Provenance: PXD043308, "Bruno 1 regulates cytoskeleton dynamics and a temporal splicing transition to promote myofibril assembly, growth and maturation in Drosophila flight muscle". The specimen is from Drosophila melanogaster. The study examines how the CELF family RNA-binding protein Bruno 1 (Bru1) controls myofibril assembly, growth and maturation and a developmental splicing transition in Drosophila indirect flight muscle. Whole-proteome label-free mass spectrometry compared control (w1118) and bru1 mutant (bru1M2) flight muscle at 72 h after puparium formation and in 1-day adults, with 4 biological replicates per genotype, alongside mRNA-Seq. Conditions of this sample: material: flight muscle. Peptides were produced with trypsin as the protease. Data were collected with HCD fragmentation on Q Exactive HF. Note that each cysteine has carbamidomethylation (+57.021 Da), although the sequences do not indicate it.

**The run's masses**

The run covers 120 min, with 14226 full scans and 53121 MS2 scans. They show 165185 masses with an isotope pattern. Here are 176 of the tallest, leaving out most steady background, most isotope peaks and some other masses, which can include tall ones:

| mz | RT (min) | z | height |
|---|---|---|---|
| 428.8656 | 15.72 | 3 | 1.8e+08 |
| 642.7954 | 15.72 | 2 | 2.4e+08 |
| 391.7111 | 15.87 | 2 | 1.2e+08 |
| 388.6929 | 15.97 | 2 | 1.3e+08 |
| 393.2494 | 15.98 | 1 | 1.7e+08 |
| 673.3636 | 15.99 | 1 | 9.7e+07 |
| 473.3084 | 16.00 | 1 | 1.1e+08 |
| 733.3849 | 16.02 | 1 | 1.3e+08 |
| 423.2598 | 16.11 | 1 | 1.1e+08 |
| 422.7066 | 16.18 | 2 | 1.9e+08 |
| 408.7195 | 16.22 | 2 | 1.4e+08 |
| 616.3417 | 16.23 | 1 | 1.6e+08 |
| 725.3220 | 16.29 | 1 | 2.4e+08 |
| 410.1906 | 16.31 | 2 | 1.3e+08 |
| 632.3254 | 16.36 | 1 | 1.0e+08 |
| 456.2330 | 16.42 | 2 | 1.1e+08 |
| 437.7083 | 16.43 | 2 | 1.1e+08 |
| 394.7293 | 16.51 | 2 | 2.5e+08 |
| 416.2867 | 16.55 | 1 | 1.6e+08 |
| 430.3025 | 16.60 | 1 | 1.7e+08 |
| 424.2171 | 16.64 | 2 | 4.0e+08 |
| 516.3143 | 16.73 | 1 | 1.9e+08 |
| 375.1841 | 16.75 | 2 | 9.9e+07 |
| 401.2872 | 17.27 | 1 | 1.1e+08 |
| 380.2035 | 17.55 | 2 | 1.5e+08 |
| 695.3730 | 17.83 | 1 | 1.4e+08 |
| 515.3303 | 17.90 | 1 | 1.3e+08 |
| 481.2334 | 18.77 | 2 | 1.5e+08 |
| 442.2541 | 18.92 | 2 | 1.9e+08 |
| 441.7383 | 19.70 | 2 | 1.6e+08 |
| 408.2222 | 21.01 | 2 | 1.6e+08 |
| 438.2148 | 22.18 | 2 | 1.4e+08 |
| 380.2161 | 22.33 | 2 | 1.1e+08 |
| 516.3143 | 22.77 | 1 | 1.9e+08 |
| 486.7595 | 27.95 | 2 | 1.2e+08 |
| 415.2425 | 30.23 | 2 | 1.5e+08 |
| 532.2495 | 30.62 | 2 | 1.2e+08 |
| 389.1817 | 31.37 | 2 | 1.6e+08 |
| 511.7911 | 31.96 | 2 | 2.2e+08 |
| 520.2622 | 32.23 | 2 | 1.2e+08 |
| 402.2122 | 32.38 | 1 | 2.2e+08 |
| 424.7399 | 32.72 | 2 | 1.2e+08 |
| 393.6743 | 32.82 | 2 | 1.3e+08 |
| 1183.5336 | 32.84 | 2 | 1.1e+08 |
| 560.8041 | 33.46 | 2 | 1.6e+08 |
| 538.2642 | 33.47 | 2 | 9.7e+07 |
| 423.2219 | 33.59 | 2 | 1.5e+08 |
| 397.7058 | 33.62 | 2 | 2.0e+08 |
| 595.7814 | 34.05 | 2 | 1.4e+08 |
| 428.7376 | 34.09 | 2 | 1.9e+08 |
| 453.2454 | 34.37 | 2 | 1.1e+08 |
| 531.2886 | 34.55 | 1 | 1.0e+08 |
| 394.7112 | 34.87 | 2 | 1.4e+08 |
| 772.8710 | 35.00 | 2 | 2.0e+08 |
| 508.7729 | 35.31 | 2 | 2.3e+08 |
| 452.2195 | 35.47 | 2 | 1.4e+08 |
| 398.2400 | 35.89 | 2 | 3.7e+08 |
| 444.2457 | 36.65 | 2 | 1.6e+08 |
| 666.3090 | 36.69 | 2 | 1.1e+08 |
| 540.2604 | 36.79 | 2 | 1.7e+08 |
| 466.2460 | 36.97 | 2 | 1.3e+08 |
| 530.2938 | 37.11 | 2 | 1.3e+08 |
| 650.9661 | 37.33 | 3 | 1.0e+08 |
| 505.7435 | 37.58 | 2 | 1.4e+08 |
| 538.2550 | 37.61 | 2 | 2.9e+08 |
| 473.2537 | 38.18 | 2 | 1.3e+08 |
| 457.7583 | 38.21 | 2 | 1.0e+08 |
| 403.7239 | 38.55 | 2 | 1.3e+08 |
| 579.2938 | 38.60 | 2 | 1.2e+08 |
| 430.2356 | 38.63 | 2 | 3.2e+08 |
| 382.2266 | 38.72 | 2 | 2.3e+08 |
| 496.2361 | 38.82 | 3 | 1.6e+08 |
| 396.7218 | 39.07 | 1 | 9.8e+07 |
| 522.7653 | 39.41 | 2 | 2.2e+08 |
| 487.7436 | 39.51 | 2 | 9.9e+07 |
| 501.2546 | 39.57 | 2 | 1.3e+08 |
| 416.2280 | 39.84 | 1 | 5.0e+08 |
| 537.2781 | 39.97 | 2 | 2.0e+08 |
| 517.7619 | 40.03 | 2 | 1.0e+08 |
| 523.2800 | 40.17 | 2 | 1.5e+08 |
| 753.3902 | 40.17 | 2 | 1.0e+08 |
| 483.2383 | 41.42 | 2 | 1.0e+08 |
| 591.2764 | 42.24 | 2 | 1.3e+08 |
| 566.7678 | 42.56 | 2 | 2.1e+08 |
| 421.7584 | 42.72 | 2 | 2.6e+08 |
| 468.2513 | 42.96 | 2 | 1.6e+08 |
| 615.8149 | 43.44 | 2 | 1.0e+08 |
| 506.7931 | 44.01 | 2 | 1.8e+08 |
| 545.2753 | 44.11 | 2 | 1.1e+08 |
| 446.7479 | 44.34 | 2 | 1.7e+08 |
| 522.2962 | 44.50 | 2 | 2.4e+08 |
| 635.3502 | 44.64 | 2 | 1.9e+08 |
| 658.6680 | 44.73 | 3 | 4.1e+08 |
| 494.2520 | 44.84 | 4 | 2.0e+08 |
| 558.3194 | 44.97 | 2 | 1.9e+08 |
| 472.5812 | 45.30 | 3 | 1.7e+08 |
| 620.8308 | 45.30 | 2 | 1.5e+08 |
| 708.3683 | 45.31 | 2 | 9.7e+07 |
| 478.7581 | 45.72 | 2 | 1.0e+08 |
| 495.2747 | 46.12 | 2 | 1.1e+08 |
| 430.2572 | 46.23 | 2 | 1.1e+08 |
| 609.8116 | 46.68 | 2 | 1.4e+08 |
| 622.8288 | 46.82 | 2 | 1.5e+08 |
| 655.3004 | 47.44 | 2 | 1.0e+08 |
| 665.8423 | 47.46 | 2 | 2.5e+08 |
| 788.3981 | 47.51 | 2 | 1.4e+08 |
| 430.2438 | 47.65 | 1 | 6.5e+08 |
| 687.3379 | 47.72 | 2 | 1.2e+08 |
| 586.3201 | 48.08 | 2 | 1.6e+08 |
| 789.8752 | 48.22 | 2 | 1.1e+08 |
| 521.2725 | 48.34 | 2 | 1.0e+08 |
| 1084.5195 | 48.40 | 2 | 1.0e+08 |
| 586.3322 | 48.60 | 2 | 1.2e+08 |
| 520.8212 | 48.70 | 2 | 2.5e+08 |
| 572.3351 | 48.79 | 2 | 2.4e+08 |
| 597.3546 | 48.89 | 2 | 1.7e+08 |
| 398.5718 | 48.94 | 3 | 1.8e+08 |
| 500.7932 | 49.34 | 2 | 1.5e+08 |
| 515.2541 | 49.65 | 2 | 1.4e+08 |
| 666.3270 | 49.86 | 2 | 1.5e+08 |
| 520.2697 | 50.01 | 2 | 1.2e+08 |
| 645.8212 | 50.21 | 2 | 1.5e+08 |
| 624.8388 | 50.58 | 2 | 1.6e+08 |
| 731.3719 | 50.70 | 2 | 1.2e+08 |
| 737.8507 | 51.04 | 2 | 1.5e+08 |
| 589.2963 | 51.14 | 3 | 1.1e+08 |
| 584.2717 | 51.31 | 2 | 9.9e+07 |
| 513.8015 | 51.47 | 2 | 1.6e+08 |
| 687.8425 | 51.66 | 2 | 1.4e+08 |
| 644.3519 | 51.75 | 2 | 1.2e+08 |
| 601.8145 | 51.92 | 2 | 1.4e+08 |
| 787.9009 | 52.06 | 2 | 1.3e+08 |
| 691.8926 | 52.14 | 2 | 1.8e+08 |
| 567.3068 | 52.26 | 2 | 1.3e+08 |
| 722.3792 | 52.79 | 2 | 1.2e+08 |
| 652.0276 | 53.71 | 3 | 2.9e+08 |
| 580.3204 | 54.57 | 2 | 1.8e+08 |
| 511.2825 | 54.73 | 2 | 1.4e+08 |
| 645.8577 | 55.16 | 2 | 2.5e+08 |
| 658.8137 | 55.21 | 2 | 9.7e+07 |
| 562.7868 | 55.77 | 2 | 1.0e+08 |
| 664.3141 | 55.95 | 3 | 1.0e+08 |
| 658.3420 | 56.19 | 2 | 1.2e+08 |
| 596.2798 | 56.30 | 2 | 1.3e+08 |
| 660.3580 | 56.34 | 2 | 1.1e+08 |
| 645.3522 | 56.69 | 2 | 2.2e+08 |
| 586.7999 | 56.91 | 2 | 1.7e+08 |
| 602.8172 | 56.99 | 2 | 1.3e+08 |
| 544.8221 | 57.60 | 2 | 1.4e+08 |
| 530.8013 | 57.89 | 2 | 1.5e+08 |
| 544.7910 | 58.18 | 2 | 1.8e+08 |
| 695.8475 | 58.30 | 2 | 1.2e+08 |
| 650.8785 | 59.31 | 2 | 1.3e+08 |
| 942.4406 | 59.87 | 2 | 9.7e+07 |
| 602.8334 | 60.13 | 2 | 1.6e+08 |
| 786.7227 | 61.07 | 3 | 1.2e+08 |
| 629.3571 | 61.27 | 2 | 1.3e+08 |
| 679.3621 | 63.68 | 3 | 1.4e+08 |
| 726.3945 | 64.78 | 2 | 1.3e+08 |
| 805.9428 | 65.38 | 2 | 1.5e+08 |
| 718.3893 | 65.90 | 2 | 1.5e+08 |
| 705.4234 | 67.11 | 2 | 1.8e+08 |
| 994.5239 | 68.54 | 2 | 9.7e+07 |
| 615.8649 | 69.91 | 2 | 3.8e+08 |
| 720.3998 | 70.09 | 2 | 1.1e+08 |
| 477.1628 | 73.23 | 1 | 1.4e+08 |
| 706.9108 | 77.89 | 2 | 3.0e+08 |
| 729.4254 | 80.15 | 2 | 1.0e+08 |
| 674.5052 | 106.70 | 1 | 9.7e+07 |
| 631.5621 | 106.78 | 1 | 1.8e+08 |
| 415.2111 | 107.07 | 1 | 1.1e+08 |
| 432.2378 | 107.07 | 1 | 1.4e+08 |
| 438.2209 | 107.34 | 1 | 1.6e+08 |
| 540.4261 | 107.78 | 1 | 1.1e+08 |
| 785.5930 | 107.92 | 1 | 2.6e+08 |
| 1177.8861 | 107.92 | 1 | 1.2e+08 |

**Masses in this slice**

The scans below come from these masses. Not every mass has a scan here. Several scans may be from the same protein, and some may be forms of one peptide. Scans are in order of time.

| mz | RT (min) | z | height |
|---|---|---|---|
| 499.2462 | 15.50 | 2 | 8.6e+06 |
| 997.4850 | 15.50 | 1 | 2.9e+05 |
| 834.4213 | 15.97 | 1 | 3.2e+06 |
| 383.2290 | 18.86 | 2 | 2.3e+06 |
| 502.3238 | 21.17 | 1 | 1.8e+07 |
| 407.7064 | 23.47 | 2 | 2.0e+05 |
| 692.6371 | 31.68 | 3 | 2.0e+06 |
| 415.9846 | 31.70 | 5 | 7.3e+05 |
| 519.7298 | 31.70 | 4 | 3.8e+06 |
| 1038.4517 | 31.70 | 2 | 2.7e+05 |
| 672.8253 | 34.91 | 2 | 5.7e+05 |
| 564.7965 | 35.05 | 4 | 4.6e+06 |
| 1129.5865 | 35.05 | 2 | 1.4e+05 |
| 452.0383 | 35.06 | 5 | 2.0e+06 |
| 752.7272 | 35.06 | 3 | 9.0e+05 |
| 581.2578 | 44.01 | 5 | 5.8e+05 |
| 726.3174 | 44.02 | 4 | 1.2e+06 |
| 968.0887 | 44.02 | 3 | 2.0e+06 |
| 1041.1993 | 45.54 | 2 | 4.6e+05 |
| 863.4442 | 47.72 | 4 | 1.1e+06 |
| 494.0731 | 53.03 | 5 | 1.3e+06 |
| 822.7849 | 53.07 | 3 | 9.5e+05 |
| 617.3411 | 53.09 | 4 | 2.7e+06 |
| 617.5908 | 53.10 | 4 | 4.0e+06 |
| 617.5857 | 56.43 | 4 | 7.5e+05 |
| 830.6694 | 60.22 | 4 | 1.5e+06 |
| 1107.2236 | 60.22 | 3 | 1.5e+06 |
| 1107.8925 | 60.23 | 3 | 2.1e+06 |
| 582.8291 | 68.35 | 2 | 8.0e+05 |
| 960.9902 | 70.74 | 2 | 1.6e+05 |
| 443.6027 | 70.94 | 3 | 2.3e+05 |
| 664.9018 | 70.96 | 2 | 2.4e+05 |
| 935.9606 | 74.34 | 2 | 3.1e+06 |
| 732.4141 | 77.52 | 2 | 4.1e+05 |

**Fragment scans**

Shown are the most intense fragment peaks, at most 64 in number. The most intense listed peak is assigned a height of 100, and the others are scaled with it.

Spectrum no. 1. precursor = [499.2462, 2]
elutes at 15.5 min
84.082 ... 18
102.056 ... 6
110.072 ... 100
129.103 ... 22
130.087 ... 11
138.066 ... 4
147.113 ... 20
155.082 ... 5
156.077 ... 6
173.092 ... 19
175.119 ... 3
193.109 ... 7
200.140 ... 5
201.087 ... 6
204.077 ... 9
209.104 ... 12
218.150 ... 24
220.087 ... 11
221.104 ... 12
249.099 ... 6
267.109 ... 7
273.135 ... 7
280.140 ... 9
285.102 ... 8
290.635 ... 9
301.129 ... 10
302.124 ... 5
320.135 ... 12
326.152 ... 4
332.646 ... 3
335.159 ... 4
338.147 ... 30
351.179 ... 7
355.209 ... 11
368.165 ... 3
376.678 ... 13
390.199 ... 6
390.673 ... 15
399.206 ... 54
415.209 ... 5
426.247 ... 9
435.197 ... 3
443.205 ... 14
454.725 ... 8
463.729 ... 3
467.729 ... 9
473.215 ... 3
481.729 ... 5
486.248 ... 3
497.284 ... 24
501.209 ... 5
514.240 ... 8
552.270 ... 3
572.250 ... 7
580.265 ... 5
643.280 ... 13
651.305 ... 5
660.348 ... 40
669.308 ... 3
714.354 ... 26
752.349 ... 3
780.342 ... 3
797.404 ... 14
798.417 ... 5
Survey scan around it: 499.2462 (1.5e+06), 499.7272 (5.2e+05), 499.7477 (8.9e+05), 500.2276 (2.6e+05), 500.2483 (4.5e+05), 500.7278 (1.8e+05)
Ions assigned:
84.082: imm. K-NH3
102.056: imm. E
110.072: imm. H
129.103: y1-H2O
130.087: y1-NH3
147.113: y1
173.092: a2
200.140: y2-H2O
201.087: b2
209.104: int AH
218.150: y2
249.099: int EH-H2O
267.109: int EH
273.135: int HY-CO
280.140: int AAH
301.129: int HY
320.135: b3-H2O
338.147: b3
351.179: int AAHA
355.209: y3
390.673: b7^2
399.206: y7^2
426.247: y4
443.205: int HYAA
454.725: y8-H2O^2
463.729: y8^2
473.215: a4
497.284: y5
501.209: b4
572.250: b5
643.280: b6
660.348: y6
752.349: a7
780.342: b7
797.404: y7
Candidate peptides: {"AEHYAAHAK": "99%"}
Protein: Cuticular protein 92F (Cpr92F, Q9VDJ8)

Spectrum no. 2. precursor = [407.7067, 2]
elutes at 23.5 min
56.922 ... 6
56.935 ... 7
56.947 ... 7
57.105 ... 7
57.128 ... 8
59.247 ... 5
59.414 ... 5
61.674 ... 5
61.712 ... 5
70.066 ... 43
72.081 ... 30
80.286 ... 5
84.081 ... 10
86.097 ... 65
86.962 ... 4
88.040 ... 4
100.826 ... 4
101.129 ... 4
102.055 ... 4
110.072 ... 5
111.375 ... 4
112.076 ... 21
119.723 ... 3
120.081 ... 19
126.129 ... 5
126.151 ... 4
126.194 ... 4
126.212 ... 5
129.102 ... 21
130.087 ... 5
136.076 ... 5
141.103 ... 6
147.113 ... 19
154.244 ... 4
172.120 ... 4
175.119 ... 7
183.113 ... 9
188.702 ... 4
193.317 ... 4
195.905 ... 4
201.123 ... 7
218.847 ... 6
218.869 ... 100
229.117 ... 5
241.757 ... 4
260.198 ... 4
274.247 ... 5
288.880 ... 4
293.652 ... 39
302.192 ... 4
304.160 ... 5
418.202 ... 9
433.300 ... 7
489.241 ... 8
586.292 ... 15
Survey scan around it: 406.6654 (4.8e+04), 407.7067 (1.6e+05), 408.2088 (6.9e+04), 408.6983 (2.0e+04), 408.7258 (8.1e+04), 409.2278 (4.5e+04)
Ions assigned:
70.066: imm. P
86.097: imm. L/I
88.040: imm. D
102.055: imm. E
175.119: y1
201.123: a2
229.117: b2
293.652: y5^2
304.160: y2
418.202: y3
489.241: y4
586.292: y5
Candidate peptides: {"LDPANER": "99%"}
Protein: LDL receptor protein 1, isoform F (LRP1, A0A0B4KFD1)

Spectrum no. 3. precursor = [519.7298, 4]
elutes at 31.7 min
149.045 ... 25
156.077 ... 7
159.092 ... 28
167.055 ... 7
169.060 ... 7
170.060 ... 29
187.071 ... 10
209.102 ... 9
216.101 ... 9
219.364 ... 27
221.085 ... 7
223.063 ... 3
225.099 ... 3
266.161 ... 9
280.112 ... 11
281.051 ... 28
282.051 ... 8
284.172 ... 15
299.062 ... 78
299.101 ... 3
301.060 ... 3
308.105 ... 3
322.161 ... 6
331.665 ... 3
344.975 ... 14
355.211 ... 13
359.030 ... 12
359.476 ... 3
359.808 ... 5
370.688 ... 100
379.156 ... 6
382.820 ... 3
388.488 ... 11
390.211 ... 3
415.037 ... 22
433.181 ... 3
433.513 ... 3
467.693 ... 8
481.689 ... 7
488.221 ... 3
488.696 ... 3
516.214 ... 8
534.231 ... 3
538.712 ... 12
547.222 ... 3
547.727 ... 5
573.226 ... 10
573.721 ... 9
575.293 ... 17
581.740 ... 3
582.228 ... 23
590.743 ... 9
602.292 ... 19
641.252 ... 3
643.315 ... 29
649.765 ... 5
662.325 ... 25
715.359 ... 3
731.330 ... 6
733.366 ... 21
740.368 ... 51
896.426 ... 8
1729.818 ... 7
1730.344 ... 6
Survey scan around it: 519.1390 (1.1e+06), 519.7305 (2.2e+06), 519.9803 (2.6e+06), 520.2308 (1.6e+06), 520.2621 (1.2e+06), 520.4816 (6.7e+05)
Ions assigned:
159.092: imm. W
266.161: y2-H2O
284.172: y2
331.665: y6^2
355.211: y3
481.689: b8-NH3^2
538.712: b9-NH3^2
547.222: b9^2
575.293: y5
581.740: b10-H2O^2
582.228: b10-NH3^2
590.743: b10^2
662.325: y6
715.359: y7-H2O
733.366: y7
896.426: y8
Candidate peptides: {"WEQSHSSHNSYASGYAHK": "90%"}
Protein: Cuticular protein 92F (Cpr92F, Q9VDJ8)

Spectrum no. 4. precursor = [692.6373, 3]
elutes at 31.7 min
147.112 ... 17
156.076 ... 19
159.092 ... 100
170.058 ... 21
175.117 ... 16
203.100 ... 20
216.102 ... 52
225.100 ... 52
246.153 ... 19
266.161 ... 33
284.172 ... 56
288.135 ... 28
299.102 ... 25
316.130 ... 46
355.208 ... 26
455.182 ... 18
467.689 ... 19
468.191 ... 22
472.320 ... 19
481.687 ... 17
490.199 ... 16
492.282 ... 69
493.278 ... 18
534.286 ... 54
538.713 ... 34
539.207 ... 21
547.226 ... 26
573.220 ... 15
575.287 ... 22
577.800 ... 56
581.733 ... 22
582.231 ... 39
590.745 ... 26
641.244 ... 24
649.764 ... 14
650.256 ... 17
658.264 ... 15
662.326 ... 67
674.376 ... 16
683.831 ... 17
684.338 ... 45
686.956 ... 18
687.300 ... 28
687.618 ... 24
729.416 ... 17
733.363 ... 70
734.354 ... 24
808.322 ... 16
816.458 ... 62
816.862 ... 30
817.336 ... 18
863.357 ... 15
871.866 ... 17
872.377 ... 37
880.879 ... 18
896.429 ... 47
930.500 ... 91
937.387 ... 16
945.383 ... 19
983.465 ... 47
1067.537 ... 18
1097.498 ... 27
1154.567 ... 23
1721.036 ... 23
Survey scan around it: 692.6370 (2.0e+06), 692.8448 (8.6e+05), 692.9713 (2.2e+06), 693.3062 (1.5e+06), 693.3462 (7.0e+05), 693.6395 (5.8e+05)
The same neutral mass as scan 3, in a different charge state and at about the same time. The peaks in common include scan 3's b9^2, b10^2, y2, y3, y5, y6, y7 and y8.
Ions assigned:
147.112: y1
159.092: imm. W
225.100: int SH
266.161: y2-H2O
284.172: y2
288.135: a2
316.130: b2
355.208: y3
481.687: b8-NH3^2
490.199: b8^2
538.713: b9-NH3^2
547.226: b9^2
575.287: y5
581.733: b10-H2O^2
582.231: b10-NH3^2
590.745: b10^2
650.256: b5-H2O
662.326: y6
686.956: precursor-NH3^3
733.363: y7
816.862: y15^2
872.377: y16-NH3^2
880.879: y16^2
896.429: y8
983.465: y9
1097.498: y10
Candidate peptides: {"WEQSHSSHNSYASGYAHK": "99%"}
Protein: Cuticular protein 92F (Cpr92F, Q9VDJ8)

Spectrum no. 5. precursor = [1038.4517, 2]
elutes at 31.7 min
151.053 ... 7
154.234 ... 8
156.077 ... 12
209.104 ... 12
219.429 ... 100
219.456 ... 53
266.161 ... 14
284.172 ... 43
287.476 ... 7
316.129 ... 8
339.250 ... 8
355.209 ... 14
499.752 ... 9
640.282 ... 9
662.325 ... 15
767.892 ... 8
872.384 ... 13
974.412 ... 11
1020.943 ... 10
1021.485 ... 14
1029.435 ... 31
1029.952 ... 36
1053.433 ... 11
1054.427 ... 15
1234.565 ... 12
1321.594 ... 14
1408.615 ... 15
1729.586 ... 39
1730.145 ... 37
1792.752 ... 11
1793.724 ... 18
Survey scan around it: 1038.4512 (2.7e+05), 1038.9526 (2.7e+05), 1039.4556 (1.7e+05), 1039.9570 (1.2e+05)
Same neutral mass as scan 4, in a different charge state and at about the same time. The peaks in common include scan 4's b2, y2, y3 and y6.
Ions assigned:
266.161: y2-H2O
284.172: y2
316.129: b2
355.209: y3
662.325: y6
872.384: y16-NH3^2
1234.565: y11
1321.594: y12
1408.615: y13
Candidate peptides: {"WEQSHSSHNSYASGYAHK": "90%"}
Protein: Cuticular protein 92F (Cpr92F, Q9VDJ8)

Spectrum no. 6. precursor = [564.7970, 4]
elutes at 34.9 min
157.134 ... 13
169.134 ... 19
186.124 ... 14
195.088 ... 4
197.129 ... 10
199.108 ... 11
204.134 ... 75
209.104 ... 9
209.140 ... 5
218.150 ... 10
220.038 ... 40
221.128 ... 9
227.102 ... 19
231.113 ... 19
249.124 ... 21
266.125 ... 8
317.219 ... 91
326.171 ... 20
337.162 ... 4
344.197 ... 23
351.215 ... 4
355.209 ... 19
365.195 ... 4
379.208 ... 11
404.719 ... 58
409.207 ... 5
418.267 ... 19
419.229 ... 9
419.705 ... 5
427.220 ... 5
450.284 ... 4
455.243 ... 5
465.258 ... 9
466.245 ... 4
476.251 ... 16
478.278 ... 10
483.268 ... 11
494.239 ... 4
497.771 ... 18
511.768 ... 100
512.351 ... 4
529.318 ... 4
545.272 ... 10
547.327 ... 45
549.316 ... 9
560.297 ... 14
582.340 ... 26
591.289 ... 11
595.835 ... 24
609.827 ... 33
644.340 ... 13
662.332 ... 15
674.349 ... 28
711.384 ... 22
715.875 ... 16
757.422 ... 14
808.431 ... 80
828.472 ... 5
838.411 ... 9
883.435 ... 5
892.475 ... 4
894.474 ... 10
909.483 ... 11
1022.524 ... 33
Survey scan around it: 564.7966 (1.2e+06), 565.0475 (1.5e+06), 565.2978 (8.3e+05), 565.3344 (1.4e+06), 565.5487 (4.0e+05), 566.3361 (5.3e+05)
Ions assigned:
157.134: a2
169.134: int PV-CO
195.088: int GH
197.129: int PV
199.108: int TP
209.104: int AH
218.150: y2
227.102: int PE
266.125: int QH
326.171: int PVE
337.162: int QHA
351.215: a4
355.209: y3
365.195: int VQH
379.208: b4
404.719: y7^2
427.220: int PVET
450.284: a5
455.243: y8^2
465.258: y4-H2O
466.245: y4-NH3
476.251: b10^2
478.278: b5
483.268: y4
494.239: int EVQH
511.768: b11^2
549.316: b6
560.297: b12^2
582.340: y5
591.289: int PEVQH
609.827: b13^2
644.340: y12-H2O^2
674.349: b14^2
711.384: y6
715.875: b15-H2O^2
757.422: b8
808.431: y7
894.474: b9
909.483: y8
1022.524: b11
Candidate peptides: {"ALGHVAHAHGAPVETPEVQHAK": "99%"}
Protein: Cuticular protein 92F (Cpr92F, Q9VDJ8)

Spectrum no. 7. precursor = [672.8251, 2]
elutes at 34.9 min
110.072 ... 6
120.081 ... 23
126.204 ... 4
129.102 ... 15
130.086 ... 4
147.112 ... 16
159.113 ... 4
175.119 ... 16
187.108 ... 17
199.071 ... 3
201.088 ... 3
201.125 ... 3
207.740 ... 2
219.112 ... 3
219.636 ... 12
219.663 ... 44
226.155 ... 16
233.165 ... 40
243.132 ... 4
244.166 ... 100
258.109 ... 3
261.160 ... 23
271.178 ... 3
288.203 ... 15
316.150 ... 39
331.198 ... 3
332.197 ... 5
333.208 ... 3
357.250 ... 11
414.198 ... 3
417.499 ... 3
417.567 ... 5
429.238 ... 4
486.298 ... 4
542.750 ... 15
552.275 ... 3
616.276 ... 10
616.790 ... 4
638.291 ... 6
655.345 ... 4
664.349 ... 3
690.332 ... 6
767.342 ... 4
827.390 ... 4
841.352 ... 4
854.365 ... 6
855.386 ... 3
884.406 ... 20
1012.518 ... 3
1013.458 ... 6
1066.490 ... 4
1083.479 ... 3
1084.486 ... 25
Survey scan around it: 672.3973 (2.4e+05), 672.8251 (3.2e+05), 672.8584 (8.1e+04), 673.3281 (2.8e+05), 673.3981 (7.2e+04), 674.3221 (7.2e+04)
Ions assigned:
110.072: imm. H
120.081: imm. F
129.102: y1-H2O
130.086: y1-NH3
147.112: y1
201.088: int AE
219.112: int FA
226.155: y2-H2O
233.165: a2
244.166: y2
258.109: int AEG
261.160: b2
331.198: y3
332.197: b3
414.198: y7^2
542.750: y10^2
616.276: y11^2
690.332: y6
827.390: y7
884.406: y8
1013.458: y9
1066.490: y10-H2O
1083.479: b10-H2O
1084.486: y10
Candidate peptides: {"LFAEGHTEESPK": "99%"}
Protein: Tetratricopeptide repeat protein 19 homolog, mitochondrial (Ttc19, Q8SYD0)

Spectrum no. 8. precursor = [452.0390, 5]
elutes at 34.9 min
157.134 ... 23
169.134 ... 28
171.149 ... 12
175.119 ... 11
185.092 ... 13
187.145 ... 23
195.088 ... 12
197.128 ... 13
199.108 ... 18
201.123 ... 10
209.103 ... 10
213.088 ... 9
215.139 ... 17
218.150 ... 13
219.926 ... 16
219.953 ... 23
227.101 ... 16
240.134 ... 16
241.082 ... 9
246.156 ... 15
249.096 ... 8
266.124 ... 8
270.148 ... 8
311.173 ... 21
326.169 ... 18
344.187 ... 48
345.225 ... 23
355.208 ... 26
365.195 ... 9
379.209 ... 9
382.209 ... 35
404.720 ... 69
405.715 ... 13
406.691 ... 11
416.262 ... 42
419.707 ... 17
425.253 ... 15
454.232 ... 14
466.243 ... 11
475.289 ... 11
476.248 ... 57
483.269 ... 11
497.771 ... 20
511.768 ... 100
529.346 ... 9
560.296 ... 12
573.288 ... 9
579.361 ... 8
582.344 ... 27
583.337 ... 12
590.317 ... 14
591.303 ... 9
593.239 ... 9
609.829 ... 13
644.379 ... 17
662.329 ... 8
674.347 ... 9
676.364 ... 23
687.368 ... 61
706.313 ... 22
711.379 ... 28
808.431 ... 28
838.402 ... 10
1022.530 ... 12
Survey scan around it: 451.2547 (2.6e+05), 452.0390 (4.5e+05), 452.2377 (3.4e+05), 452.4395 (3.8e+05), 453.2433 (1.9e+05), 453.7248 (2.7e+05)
The same neutral mass as scan 6, in a different charge state and at about the same time. Shared peaks include that scan's b13^2, b14^2, y2, y3, y4, y6, y7 and y7^2.
Ions assigned:
157.134: a2
201.123: y2-NH3
218.150: y2
266.124: int AHG
270.148: y7^3
326.169: int PVE
355.208: y3
365.195: int VQH
379.209: b4
404.720: y7^2
454.232: int PEVQ
466.243: y4-NH3
476.248: b10^2
483.269: y4
511.768: b11^2
560.296: b12^2
609.829: b13^2
662.329: int PEVQHA
674.347: b14^2
711.379: y6
808.431: y7
1022.530: b11
Candidate peptides: {"ALGHVAHAHGAPVETPEVQHAK": "99%"}
Protein: Cuticular protein 92F (Cpr92F, Q9VDJ8)

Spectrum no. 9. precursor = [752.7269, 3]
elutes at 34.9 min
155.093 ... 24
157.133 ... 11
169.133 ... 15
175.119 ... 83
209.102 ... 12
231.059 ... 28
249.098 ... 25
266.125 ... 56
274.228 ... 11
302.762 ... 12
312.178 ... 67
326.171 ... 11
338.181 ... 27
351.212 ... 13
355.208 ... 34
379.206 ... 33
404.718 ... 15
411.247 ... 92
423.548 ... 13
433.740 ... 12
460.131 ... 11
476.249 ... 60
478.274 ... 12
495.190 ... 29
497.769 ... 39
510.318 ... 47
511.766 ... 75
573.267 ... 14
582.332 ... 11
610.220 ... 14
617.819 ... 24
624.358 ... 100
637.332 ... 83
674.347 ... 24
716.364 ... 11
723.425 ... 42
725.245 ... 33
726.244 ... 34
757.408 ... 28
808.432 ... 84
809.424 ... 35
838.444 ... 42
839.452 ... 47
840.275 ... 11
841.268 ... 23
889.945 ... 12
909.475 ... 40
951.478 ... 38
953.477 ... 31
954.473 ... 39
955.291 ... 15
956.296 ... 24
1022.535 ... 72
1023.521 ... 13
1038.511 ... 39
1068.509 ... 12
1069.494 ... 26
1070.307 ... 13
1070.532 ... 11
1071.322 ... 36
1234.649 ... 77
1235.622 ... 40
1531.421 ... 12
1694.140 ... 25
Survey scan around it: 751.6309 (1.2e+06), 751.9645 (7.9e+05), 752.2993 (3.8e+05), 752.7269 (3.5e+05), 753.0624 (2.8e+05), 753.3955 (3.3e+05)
Same neutral mass as scan 6, at another charge and at about the same time. Shared peaks include scan 6's b11, b11^2, b14^2, y3, y5, y7, y7^2 and y8.
Ions assigned:
157.133: a2
266.125: int AHG
326.171: int PVE
338.181: y3-NH3
351.212: a4
355.208: y3
379.206: b4
404.718: y7^2
476.249: b10^2
478.274: b5
511.766: b11^2
582.332: y5
617.819: y11^2
674.347: b14^2
757.408: b8
808.432: y7
889.945: y17^2
909.475: y8
951.478: b10
1022.535: b11
1038.511: y9
1234.649: y11
Candidate peptides: {"ALGHVAHAHGAPVETPEVQHAK": "90%"}
Protein: Cuticular protein 92F (Cpr92F, Q9VDJ8)

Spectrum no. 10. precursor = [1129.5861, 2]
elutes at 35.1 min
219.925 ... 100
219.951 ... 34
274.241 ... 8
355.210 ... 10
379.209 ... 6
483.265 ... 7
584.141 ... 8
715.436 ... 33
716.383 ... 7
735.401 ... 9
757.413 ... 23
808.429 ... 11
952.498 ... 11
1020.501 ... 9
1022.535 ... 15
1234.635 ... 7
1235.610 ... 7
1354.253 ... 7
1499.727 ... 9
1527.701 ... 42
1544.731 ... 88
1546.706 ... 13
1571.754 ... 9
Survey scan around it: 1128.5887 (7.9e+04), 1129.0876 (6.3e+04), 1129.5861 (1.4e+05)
Ions assigned:
355.210: y3
379.209: b4
483.265: y4
757.413: b8
808.429: y7
1020.501: y9-H2O
1022.535: b11
1234.635: y11
Candidate peptides: {"ALGHVAHAHGAPVETPEVQHAK picked at isotope +2": "90%"}
Protein: Cuticular protein 92F (Cpr92F, Q9VDJ8)

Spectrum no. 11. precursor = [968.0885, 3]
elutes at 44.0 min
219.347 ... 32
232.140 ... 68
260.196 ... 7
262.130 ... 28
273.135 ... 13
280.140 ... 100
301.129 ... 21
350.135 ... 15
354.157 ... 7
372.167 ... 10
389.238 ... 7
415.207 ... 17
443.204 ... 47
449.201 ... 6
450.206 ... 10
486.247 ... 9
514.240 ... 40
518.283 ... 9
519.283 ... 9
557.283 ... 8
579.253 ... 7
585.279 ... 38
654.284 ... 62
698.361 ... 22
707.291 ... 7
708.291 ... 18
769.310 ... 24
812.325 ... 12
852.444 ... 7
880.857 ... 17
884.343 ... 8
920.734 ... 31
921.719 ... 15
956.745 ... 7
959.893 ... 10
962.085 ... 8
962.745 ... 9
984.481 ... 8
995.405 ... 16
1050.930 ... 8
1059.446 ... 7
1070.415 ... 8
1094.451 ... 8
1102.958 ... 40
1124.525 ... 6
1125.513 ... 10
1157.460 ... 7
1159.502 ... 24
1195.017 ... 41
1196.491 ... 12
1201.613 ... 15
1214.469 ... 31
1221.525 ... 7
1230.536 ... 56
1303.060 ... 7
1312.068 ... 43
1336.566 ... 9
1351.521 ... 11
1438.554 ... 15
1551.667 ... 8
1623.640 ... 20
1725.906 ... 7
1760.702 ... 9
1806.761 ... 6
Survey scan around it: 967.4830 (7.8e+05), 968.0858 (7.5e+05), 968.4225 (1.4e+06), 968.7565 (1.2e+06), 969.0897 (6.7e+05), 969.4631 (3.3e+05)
Ions assigned:
232.140: y2
262.130: b3-H2O
273.135: int HY-CO
280.140: b3
301.129: int HY
372.167: int AHY
415.207: a4
443.204: b4
486.247: a5
514.240: b5
557.283: a6
579.253: y5-H2O
585.279: b6
654.284: y6
698.361: b7
769.310: y7
812.325: y16^2
880.857: y17^2
884.343: y8
920.734: y27^3
959.893: y19^2
962.085: precursor-H2O^3
984.481: b10
995.405: y20^2
1050.930: y21-NH3^2
1059.446: y21^2
1070.415: y9
1094.451: y22-NH3^2
1102.958: y22^2
1157.460: y10
1159.502: y23^2
1195.017: y24^2
1214.469: y11
1221.525: y25-H2O^2
1230.536: y25^2
1303.060: y26-H2O^2
1312.068: y26^2
1351.521: y12
1438.554: y13
1623.640: y16
1760.702: y17
Candidate peptides: {"AAHYAALSQASAHGGASHGSWDDGSYDGR": "99%"}
Protein: Cuticular protein 92F (Cpr92F, Q9VDJ8)

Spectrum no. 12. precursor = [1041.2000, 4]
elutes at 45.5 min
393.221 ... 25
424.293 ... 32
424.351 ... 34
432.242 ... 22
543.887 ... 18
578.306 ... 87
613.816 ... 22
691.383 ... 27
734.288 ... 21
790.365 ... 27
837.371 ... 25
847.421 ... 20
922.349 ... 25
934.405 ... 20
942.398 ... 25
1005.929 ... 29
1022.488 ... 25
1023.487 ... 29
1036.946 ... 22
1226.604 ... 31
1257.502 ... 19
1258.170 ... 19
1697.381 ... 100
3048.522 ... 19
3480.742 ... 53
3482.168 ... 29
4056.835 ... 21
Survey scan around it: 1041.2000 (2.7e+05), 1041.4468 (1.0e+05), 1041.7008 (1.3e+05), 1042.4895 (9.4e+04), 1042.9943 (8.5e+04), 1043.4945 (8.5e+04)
Ions assigned:
393.221: b4
578.306: b6
613.816: b14^2
691.383: b7
734.288: y5
922.349: y15^2
942.398: y7
Candidate peptides: {"AAHLNALAAAGHGAPASHGSYYGGN(+0.98)GHEDDGQYHAHYDHY picked at isotope +1": "55%"}
Protein: Cuticular protein 92F (Cpr92F, Q9VDJ8), if the peptide is right

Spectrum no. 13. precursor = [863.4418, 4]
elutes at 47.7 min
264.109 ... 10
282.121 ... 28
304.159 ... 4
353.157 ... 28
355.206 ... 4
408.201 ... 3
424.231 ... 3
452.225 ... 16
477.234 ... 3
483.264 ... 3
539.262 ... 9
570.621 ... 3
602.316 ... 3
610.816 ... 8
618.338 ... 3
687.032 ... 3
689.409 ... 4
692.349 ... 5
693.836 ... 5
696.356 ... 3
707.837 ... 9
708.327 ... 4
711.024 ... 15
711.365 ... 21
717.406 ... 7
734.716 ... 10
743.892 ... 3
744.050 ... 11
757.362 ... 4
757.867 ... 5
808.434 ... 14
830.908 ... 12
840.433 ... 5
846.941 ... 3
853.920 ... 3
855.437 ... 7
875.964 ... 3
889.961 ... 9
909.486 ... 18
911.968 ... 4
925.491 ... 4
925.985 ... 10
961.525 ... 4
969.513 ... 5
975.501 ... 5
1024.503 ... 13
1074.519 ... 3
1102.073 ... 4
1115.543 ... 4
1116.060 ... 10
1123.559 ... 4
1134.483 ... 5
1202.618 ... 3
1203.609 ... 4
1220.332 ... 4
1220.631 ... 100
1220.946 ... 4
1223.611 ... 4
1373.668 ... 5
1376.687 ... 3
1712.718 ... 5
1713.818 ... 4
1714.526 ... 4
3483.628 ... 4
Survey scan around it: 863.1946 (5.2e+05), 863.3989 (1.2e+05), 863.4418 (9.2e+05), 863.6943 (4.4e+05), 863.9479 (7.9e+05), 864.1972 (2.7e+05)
Ions assigned:
264.109: b3-H2O
282.121: b3
353.157: b4
355.206: y3
424.231: a5
452.225: b5
483.264: y4
539.262: b6
570.621: b17^3
610.816: y11^2
692.349: b20^3
707.837: b14^2
711.365: y6
757.362: b15^2
757.867: b15^2 13C
808.434: y7
855.437: b17^2
909.486: y8
911.968: b18^2
969.513: y18^2
1024.503: y9
1116.060: b22^2
1123.559: y10
1202.618: y11-H2O
1203.609: y11-NH3
1220.631: y11
Candidate peptides: {"SGHAVSPINHGGYHVPVIHN(+0.98)GVPVDTPEVQHAK": "90%"}
Protein: Cuticular protein 92F (Cpr92F, Q9VDJ8)

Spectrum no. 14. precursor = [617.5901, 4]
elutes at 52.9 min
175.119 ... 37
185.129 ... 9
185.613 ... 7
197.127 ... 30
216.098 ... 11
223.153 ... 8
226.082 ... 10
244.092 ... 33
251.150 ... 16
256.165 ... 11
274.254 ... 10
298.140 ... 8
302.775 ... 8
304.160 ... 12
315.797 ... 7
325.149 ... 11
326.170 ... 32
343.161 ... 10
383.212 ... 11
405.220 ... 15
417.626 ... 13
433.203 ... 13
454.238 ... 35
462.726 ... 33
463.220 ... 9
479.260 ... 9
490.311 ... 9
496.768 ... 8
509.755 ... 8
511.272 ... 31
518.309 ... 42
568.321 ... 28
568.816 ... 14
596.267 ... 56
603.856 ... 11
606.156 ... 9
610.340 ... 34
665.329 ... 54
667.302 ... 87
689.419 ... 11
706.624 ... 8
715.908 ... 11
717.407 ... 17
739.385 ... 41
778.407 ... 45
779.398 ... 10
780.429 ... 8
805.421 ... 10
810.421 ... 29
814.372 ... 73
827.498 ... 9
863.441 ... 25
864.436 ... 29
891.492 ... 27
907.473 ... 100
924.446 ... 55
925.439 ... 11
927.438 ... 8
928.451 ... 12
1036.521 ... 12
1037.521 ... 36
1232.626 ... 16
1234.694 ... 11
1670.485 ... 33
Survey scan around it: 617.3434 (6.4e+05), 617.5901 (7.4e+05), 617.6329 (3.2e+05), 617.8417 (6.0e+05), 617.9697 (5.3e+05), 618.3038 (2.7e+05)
Ions assigned:
175.119: y1
298.140: int EPA
326.170: int PVE
383.212: y3
405.220: b4
454.238: y8^2
490.311: a5
509.755: y9-H2O^2
511.272: y4
518.309: b5
568.321: b11^2
610.340: y5
715.908: b14^2
739.385: y6
780.429: b15^2
810.421: y7
827.498: b8
907.473: y8
1036.521: y9
1037.521: y9 13C
1232.626: y11
1234.694: b12
Candidate peptides: {"GPIHIPVIHNGVPVEPAEVQHAR picked at isotope +1": "99%"}
Protein: Cuticular protein 92F (Cpr92F, Q9VDJ8)

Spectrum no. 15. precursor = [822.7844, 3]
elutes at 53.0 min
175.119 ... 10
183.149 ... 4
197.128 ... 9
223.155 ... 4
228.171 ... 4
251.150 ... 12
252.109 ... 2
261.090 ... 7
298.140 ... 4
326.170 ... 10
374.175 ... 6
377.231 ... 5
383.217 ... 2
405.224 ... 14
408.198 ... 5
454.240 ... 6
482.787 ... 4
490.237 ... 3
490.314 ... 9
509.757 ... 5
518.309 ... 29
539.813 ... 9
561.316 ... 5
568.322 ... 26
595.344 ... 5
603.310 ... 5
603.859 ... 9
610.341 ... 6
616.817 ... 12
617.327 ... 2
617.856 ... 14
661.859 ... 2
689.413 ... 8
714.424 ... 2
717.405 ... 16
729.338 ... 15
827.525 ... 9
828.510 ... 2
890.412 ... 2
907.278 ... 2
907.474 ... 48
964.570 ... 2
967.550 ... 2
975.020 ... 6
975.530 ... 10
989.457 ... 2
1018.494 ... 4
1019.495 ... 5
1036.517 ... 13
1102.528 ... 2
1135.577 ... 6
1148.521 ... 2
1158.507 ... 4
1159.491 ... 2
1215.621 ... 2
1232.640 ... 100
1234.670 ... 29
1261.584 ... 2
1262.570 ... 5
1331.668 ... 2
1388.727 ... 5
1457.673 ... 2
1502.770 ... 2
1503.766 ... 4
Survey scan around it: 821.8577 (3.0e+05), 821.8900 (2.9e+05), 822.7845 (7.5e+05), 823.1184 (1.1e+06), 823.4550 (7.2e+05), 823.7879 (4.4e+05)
Ions assigned:
175.119: y1
197.128: int PV
223.155: int IH-CO
251.150: int IH
252.109: int HN
298.140: int EPA
326.170: int PVE
377.231: a4
383.217: y3
405.224: b4
408.198: int HNGV
454.240: y8^2
482.787: b9^2
490.314: a5
509.757: y9-H2O^2
518.309: b5
539.813: b10^2
561.316: int PVIHN
568.322: b11^2
610.341: y5
616.817: y11^2
617.856: b12^2
714.424: b7
907.474: y8
964.570: b9
975.020: y18^2
975.530: y18^2 13C
1019.495: y9-NH3
1036.517: y9
1135.577: y10
1215.621: y11-NH3
1232.640: y11
1388.727: y13
1502.770: y14
1503.766: y14 13C
Candidate peptides: {"GPIHIPVIHNGVPVEPAEVQHAR": "99%"}
Protein: Cuticular protein 92F (Cpr92F, Q9VDJ8)

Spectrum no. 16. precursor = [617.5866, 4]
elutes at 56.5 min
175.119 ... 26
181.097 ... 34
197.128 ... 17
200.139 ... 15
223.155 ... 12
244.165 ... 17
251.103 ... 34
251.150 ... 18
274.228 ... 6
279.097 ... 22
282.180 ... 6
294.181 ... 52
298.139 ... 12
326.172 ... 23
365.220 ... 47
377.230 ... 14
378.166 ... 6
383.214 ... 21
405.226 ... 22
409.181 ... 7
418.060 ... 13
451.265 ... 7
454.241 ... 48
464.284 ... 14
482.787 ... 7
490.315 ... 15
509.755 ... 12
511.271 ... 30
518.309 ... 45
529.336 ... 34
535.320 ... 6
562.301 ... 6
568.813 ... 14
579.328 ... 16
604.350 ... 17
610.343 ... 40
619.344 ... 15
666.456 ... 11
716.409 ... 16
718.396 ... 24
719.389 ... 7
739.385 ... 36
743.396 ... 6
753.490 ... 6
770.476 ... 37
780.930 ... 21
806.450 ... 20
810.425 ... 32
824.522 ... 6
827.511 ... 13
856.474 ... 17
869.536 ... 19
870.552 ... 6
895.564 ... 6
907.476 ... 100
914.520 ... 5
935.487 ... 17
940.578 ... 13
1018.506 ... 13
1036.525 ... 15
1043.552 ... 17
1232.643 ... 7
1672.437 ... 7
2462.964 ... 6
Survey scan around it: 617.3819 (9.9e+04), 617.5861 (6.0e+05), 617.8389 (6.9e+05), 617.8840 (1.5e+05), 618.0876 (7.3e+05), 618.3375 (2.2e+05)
Against scan 15, this peptide measures about 0.99 Da heavier. Recurring here: that scan's b9^2, y1, y3, y5, y8, y8^2, y9 and y11. Moved by the same mass, divided by the ion's charge: that scan's b11^2 to 568.813.
Ions assigned:
175.119: y1
197.128: int PV
223.155: int IH-CO
251.150: int IH
298.139: int EPA
326.172: int PVE
377.230: a4
383.214: y3
405.226: b4
409.181: int HN(+0.98)GV
454.241: y8^2
482.787: b9^2
490.315: a5
509.755: y9-H2O^2
511.271: y4
518.309: b5
562.301: int PVIHN(+0.98)
568.813: b11^2
610.343: y5
716.409: b14^2
739.385: y6
780.930: b15^2
810.425: y7
827.511: b8
907.476: y8
1018.506: y9-H2O
1036.525: y9
1232.643: y11
Candidate peptides: {"GPIHIPVIHN(+0.98)GVPVEPAEVQHAR": "95%"}
Protein: Cuticular protein 92F (Cpr92F, Q9VDJ8)

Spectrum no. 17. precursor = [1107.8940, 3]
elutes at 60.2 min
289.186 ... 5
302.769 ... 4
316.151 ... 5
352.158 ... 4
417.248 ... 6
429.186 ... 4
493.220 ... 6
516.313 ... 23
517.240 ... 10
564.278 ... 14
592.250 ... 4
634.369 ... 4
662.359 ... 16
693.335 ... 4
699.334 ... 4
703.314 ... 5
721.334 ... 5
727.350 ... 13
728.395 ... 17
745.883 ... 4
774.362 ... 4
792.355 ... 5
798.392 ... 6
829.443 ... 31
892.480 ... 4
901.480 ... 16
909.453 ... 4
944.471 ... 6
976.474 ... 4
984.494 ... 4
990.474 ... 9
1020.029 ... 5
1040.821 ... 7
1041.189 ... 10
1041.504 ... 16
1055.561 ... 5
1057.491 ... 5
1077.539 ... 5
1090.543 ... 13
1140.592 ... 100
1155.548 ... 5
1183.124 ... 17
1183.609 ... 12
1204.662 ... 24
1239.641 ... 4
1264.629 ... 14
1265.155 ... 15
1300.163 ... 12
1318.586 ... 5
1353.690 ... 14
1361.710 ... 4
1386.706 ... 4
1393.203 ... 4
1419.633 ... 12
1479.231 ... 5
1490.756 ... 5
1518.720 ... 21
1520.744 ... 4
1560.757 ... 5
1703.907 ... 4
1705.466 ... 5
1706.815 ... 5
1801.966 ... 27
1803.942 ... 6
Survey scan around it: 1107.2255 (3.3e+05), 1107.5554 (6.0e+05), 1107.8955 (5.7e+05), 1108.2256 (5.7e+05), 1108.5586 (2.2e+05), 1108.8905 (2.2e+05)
Ions assigned:
289.186: y3
316.151: int VDT
417.248: y4
516.313: y5
517.240: b6-H2O
693.335: a7
703.314: b7-H2O
721.334: b7
728.395: y7
745.883: y15^2
774.362: b8-H2O
792.355: b8
829.443: y8
892.480: y18-H2O^2
901.480: y18^2
944.471: y9
1090.543: b22^2
1140.592: y11
1183.124: y24^2
1239.641: y12
1264.629: y25^2
1300.163: y26^2
1353.690: y14
1393.203: y27^2
1419.633: b14
1490.756: y15
1518.720: b15
1801.966: y18
Candidate peptides: {"SIYGGGWAYGQAAHVPLTHGGVPVDTPDVQAAK picked at isotope +2": "99%"}
Protein: Cuticular protein 92F (Cpr92F, Q9VDJ8)

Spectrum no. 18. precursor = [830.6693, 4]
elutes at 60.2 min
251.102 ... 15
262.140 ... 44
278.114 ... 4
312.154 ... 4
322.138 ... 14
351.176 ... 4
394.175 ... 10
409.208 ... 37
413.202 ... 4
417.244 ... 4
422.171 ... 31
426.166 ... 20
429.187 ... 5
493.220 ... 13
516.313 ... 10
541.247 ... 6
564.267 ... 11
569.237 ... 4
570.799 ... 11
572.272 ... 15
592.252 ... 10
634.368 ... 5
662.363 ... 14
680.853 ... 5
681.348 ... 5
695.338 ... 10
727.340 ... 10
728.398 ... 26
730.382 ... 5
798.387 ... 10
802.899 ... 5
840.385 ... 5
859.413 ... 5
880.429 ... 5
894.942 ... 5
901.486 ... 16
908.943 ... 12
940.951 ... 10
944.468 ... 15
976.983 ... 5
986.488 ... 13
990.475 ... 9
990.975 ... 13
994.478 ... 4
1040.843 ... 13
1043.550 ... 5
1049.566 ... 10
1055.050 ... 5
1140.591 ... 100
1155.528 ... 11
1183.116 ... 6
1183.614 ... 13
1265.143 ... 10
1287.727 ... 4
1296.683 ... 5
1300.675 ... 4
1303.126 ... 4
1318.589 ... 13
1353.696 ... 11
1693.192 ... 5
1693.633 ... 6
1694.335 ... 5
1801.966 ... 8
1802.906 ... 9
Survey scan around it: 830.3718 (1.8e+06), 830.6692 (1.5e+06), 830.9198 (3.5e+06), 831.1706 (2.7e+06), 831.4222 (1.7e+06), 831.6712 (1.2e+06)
Ions assigned:
278.114: int YGG
312.154: int PVD
351.176: int HGGV
413.202: int PVDT
417.244: y4
516.313: y5
570.799: y11^2
728.398: y7
901.486: y18^2
944.468: y9
1043.550: y10
1055.050: y21^2
1140.591: y11
1183.116: y24^2
1183.614: y24^2 13C
1296.683: y13
1353.696: y14
1801.966: y18
Candidate peptides: {"SIYGGGWAYGQAAHVPLTHGGVPVDTPDVQAAK": "90%"}
Protein: Cuticular protein 92F (Cpr92F, Q9VDJ8)

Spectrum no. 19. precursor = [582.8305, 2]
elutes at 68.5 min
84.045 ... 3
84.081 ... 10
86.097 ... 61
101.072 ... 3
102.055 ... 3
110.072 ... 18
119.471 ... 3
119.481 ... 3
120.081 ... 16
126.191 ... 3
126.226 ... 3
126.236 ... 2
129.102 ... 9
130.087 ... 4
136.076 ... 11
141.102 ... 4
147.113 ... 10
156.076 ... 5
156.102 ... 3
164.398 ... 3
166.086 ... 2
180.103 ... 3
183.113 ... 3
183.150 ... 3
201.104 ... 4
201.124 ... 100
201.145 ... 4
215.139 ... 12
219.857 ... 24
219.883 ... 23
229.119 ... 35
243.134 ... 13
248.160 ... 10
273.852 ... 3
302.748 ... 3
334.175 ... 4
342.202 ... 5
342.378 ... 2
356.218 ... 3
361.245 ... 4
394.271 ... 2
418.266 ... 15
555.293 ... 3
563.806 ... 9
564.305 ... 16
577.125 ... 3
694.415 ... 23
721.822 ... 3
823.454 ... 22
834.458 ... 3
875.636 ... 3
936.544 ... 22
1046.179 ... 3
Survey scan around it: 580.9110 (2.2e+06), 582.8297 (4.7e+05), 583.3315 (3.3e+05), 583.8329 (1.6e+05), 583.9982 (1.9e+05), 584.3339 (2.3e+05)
Ions assigned:
84.045: imm. E-H2O
84.081: imm. K-NH3
86.097: imm. L/I
102.055: imm. E
129.102: y1-H2O
130.087: y1-NH3
136.076: imm. Y
147.113: y1
201.124: a2
215.139: int LT
229.119: b2
243.134: int LE
248.160: y2
334.175: int LYG
342.202: b3
356.218: int ILE
361.245: y3
418.266: y4
564.305: y5-NH3
694.415: y6
823.454: y7
936.544: y8
Candidate peptides: {"DILELYGLTK": "99%"}
Protein: Tetratricopeptide repeat protein 19 homolog, mitochondrial (Ttc19, Q8SYD0)

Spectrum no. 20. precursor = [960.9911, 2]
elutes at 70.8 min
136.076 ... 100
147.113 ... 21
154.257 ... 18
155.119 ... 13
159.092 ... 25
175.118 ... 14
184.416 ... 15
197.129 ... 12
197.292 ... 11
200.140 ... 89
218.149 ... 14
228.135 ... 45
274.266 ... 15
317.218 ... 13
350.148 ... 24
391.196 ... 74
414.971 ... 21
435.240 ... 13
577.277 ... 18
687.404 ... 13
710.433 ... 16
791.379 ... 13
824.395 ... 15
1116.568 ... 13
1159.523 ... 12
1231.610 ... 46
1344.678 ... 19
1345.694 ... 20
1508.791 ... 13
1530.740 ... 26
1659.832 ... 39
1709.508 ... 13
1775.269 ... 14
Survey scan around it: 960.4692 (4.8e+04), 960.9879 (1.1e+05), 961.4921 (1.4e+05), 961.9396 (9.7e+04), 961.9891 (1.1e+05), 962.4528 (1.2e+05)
Ions assigned:
136.076: imm. Y
147.113: y1
159.092: imm. W
200.140: a2
218.149: y2
228.135: b2
317.218: y3
350.148: int YW
391.196: b3
577.277: b4
687.404: y6
1116.568: y10
1231.610: y11
1344.678: y12
Candidate peptides: {"NLYWIDSNLDQIEVAK": "99%"}
Protein: LDL receptor protein 1, isoform F (LRP1, A0A0B4KFD1)

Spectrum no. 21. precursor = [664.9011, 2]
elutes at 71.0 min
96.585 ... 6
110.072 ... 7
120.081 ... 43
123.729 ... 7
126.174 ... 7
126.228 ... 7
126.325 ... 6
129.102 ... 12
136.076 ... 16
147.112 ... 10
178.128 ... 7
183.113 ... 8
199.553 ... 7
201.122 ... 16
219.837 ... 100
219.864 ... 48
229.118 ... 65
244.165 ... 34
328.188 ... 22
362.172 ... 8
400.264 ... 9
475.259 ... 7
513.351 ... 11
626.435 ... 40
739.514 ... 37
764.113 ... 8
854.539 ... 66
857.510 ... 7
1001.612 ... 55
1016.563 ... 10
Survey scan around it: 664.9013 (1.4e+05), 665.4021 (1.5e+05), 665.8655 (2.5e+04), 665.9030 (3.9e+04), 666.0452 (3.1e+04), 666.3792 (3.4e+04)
Ions assigned:
120.081: imm. F
129.102: y1-H2O
147.112: y1
201.122: a2
229.118: b2
244.165: y2
328.188: b3
362.172: int DVF
400.264: y3
475.259: b4
513.351: y4
626.435: y5
739.514: y6
854.539: y7
1001.612: y8
Candidate peptides: {"IDVFDILIRPK": "99%"}
Protein: LDL receptor protein 1, isoform F (LRP1, A0A0B4KFD1)

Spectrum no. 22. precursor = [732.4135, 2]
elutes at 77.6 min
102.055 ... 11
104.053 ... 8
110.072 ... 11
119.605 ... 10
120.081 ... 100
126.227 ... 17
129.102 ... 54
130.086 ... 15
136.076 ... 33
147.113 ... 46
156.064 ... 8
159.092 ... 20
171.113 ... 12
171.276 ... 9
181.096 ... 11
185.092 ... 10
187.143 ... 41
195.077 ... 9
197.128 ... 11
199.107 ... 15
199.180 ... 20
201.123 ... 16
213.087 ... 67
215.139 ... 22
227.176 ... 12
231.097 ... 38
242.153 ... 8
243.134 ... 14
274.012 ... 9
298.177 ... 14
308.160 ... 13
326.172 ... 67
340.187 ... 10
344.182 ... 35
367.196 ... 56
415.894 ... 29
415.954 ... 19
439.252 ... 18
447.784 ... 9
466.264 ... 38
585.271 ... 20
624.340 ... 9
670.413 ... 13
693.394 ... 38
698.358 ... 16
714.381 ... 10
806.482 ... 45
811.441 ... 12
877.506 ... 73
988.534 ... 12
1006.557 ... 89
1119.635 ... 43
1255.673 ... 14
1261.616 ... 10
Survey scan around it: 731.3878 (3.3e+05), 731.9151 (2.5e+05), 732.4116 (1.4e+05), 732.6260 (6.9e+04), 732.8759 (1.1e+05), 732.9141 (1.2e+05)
Ions assigned:
102.055: a1
129.102: y1-H2O
130.086: y1-NH3
136.076: imm. Y
147.113: y1
187.143: int TI-CO
197.128: int TI-H2O
199.180: int IL-CO
213.087: b2-H2O
215.139: int TI
227.176: int IL
231.097: b2
243.134: int LE
326.172: b3-H2O
344.182: b3
367.196: y3
439.252: y8^2
466.264: y4
693.394: y6
806.482: y7
877.506: y8
988.534: y9-H2O
1006.557: y9
1119.635: y10
Candidate peptides: {"ETILEALNLVGYK picked at isotope +1": "99%"}
Protein: LDL receptor protein 1, isoform F (LRP1, A0A0B4KFD1)

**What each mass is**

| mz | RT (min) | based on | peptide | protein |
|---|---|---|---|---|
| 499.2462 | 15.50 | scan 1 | AEHYAAHAK | Cpr92F |
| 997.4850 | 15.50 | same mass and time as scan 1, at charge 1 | AEHYAAHAK | Cpr92F |
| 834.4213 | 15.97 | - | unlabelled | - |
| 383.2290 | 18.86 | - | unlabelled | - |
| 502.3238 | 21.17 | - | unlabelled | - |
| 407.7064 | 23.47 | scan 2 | LDPANER | LRP1 |
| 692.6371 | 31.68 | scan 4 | WEQSHSSHNSYASGYAHK | Cpr92F |
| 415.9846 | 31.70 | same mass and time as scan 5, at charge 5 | WEQSHSSHNSYASGYAHK | Cpr92F |
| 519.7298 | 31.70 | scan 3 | WEQSHSSHNSYASGYAHK | Cpr92F |
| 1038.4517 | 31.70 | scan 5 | WEQSHSSHNSYASGYAHK | Cpr92F |
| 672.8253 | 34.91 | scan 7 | LFAEGHTEESPK | Ttc19 |
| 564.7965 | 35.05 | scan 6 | ALGHVAHAHGAPVETPEVQHAK | Cpr92F |
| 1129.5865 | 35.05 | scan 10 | ALGHVAHAHGAPVETPEVQHAK picked at isotope +2 | Cpr92F |
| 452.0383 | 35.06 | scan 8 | ALGHVAHAHGAPVETPEVQHAK | Cpr92F |
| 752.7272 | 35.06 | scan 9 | ALGHVAHAHGAPVETPEVQHAK | Cpr92F |
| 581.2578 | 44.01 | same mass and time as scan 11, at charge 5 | AAHYAALSQASAHGGASHGSWDDGSYDGR | Cpr92F |
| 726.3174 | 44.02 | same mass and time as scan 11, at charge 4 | AAHYAALSQASAHGGASHGSWDDGSYDGR | Cpr92F |
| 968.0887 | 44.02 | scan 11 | AAHYAALSQASAHGGASHGSWDDGSYDGR | Cpr92F |
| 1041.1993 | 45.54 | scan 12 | AAHLNALAAAGHGAPASHGSYYGGN(+0.98)GHEDDGQYHAHYDHY picked at isotope +1 (uncertain) | Cpr92F, if the peptide is right |
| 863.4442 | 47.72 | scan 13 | SGHAVSPINHGGYHVPVIHN(+0.98)GVPVDTPEVQHAK | Cpr92F |
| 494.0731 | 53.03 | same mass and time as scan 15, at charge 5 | GPIHIPVIHNGVPVEPAEVQHAR | Cpr92F |
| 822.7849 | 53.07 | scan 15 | GPIHIPVIHNGVPVEPAEVQHAR | Cpr92F |
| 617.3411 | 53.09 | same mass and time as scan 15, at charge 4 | GPIHIPVIHNGVPVEPAEVQHAR | Cpr92F |
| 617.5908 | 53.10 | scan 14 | GPIHIPVIHNGVPVEPAEVQHAR picked at isotope +1 | Cpr92F |
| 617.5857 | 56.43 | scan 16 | GPIHIPVIHN(+0.98)GVPVEPAEVQHAR | Cpr92F |
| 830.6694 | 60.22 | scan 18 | SIYGGGWAYGQAAHVPLTHGGVPVDTPDVQAAK | Cpr92F |
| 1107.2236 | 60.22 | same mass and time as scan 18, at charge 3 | SIYGGGWAYGQAAHVPLTHGGVPVDTPDVQAAK | Cpr92F |
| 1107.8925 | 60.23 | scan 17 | SIYGGGWAYGQAAHVPLTHGGVPVDTPDVQAAK picked at isotope +2 | Cpr92F |
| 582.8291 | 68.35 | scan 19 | DILELYGLTK | Ttc19 |
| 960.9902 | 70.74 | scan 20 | NLYWIDSNLDQIEVAK | LRP1 |
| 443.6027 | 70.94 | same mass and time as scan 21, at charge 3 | IDVFDILIRPK | LRP1 |
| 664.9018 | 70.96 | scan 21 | IDVFDILIRPK | LRP1 |
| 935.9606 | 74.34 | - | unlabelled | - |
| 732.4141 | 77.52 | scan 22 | ETILEALNLVGYK picked at isotope +1 | LRP1 |

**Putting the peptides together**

- Scans 1, 3, 4, 5, 6, 8, 9, 10, 11, 13, 14, 15, 16, 17 and 18: 7 peptides of Cuticular protein 92F (Cpr92F, Q9VDJ8). These scans cover residues 164-227 and 239-341 of its 381 residues. Scan 12 may belong here too.
- Scans 2, 20, 21 and 22: 4 peptides of LDL receptor protein 1, isoform F (LRP1, A0A0B4KFD1). These scans cover residues 1455-1470, 1668-1674, 2063-2075 and 3975-3985 of its 4752 residues.
- Scans 7 and 19: 2 peptides of Tetratricopeptide repeat protein 19 homolog, mitochondrial (Ttc19, Q8SYD0). These scans cover residues 167-178 and 222-231 of its 369 residues.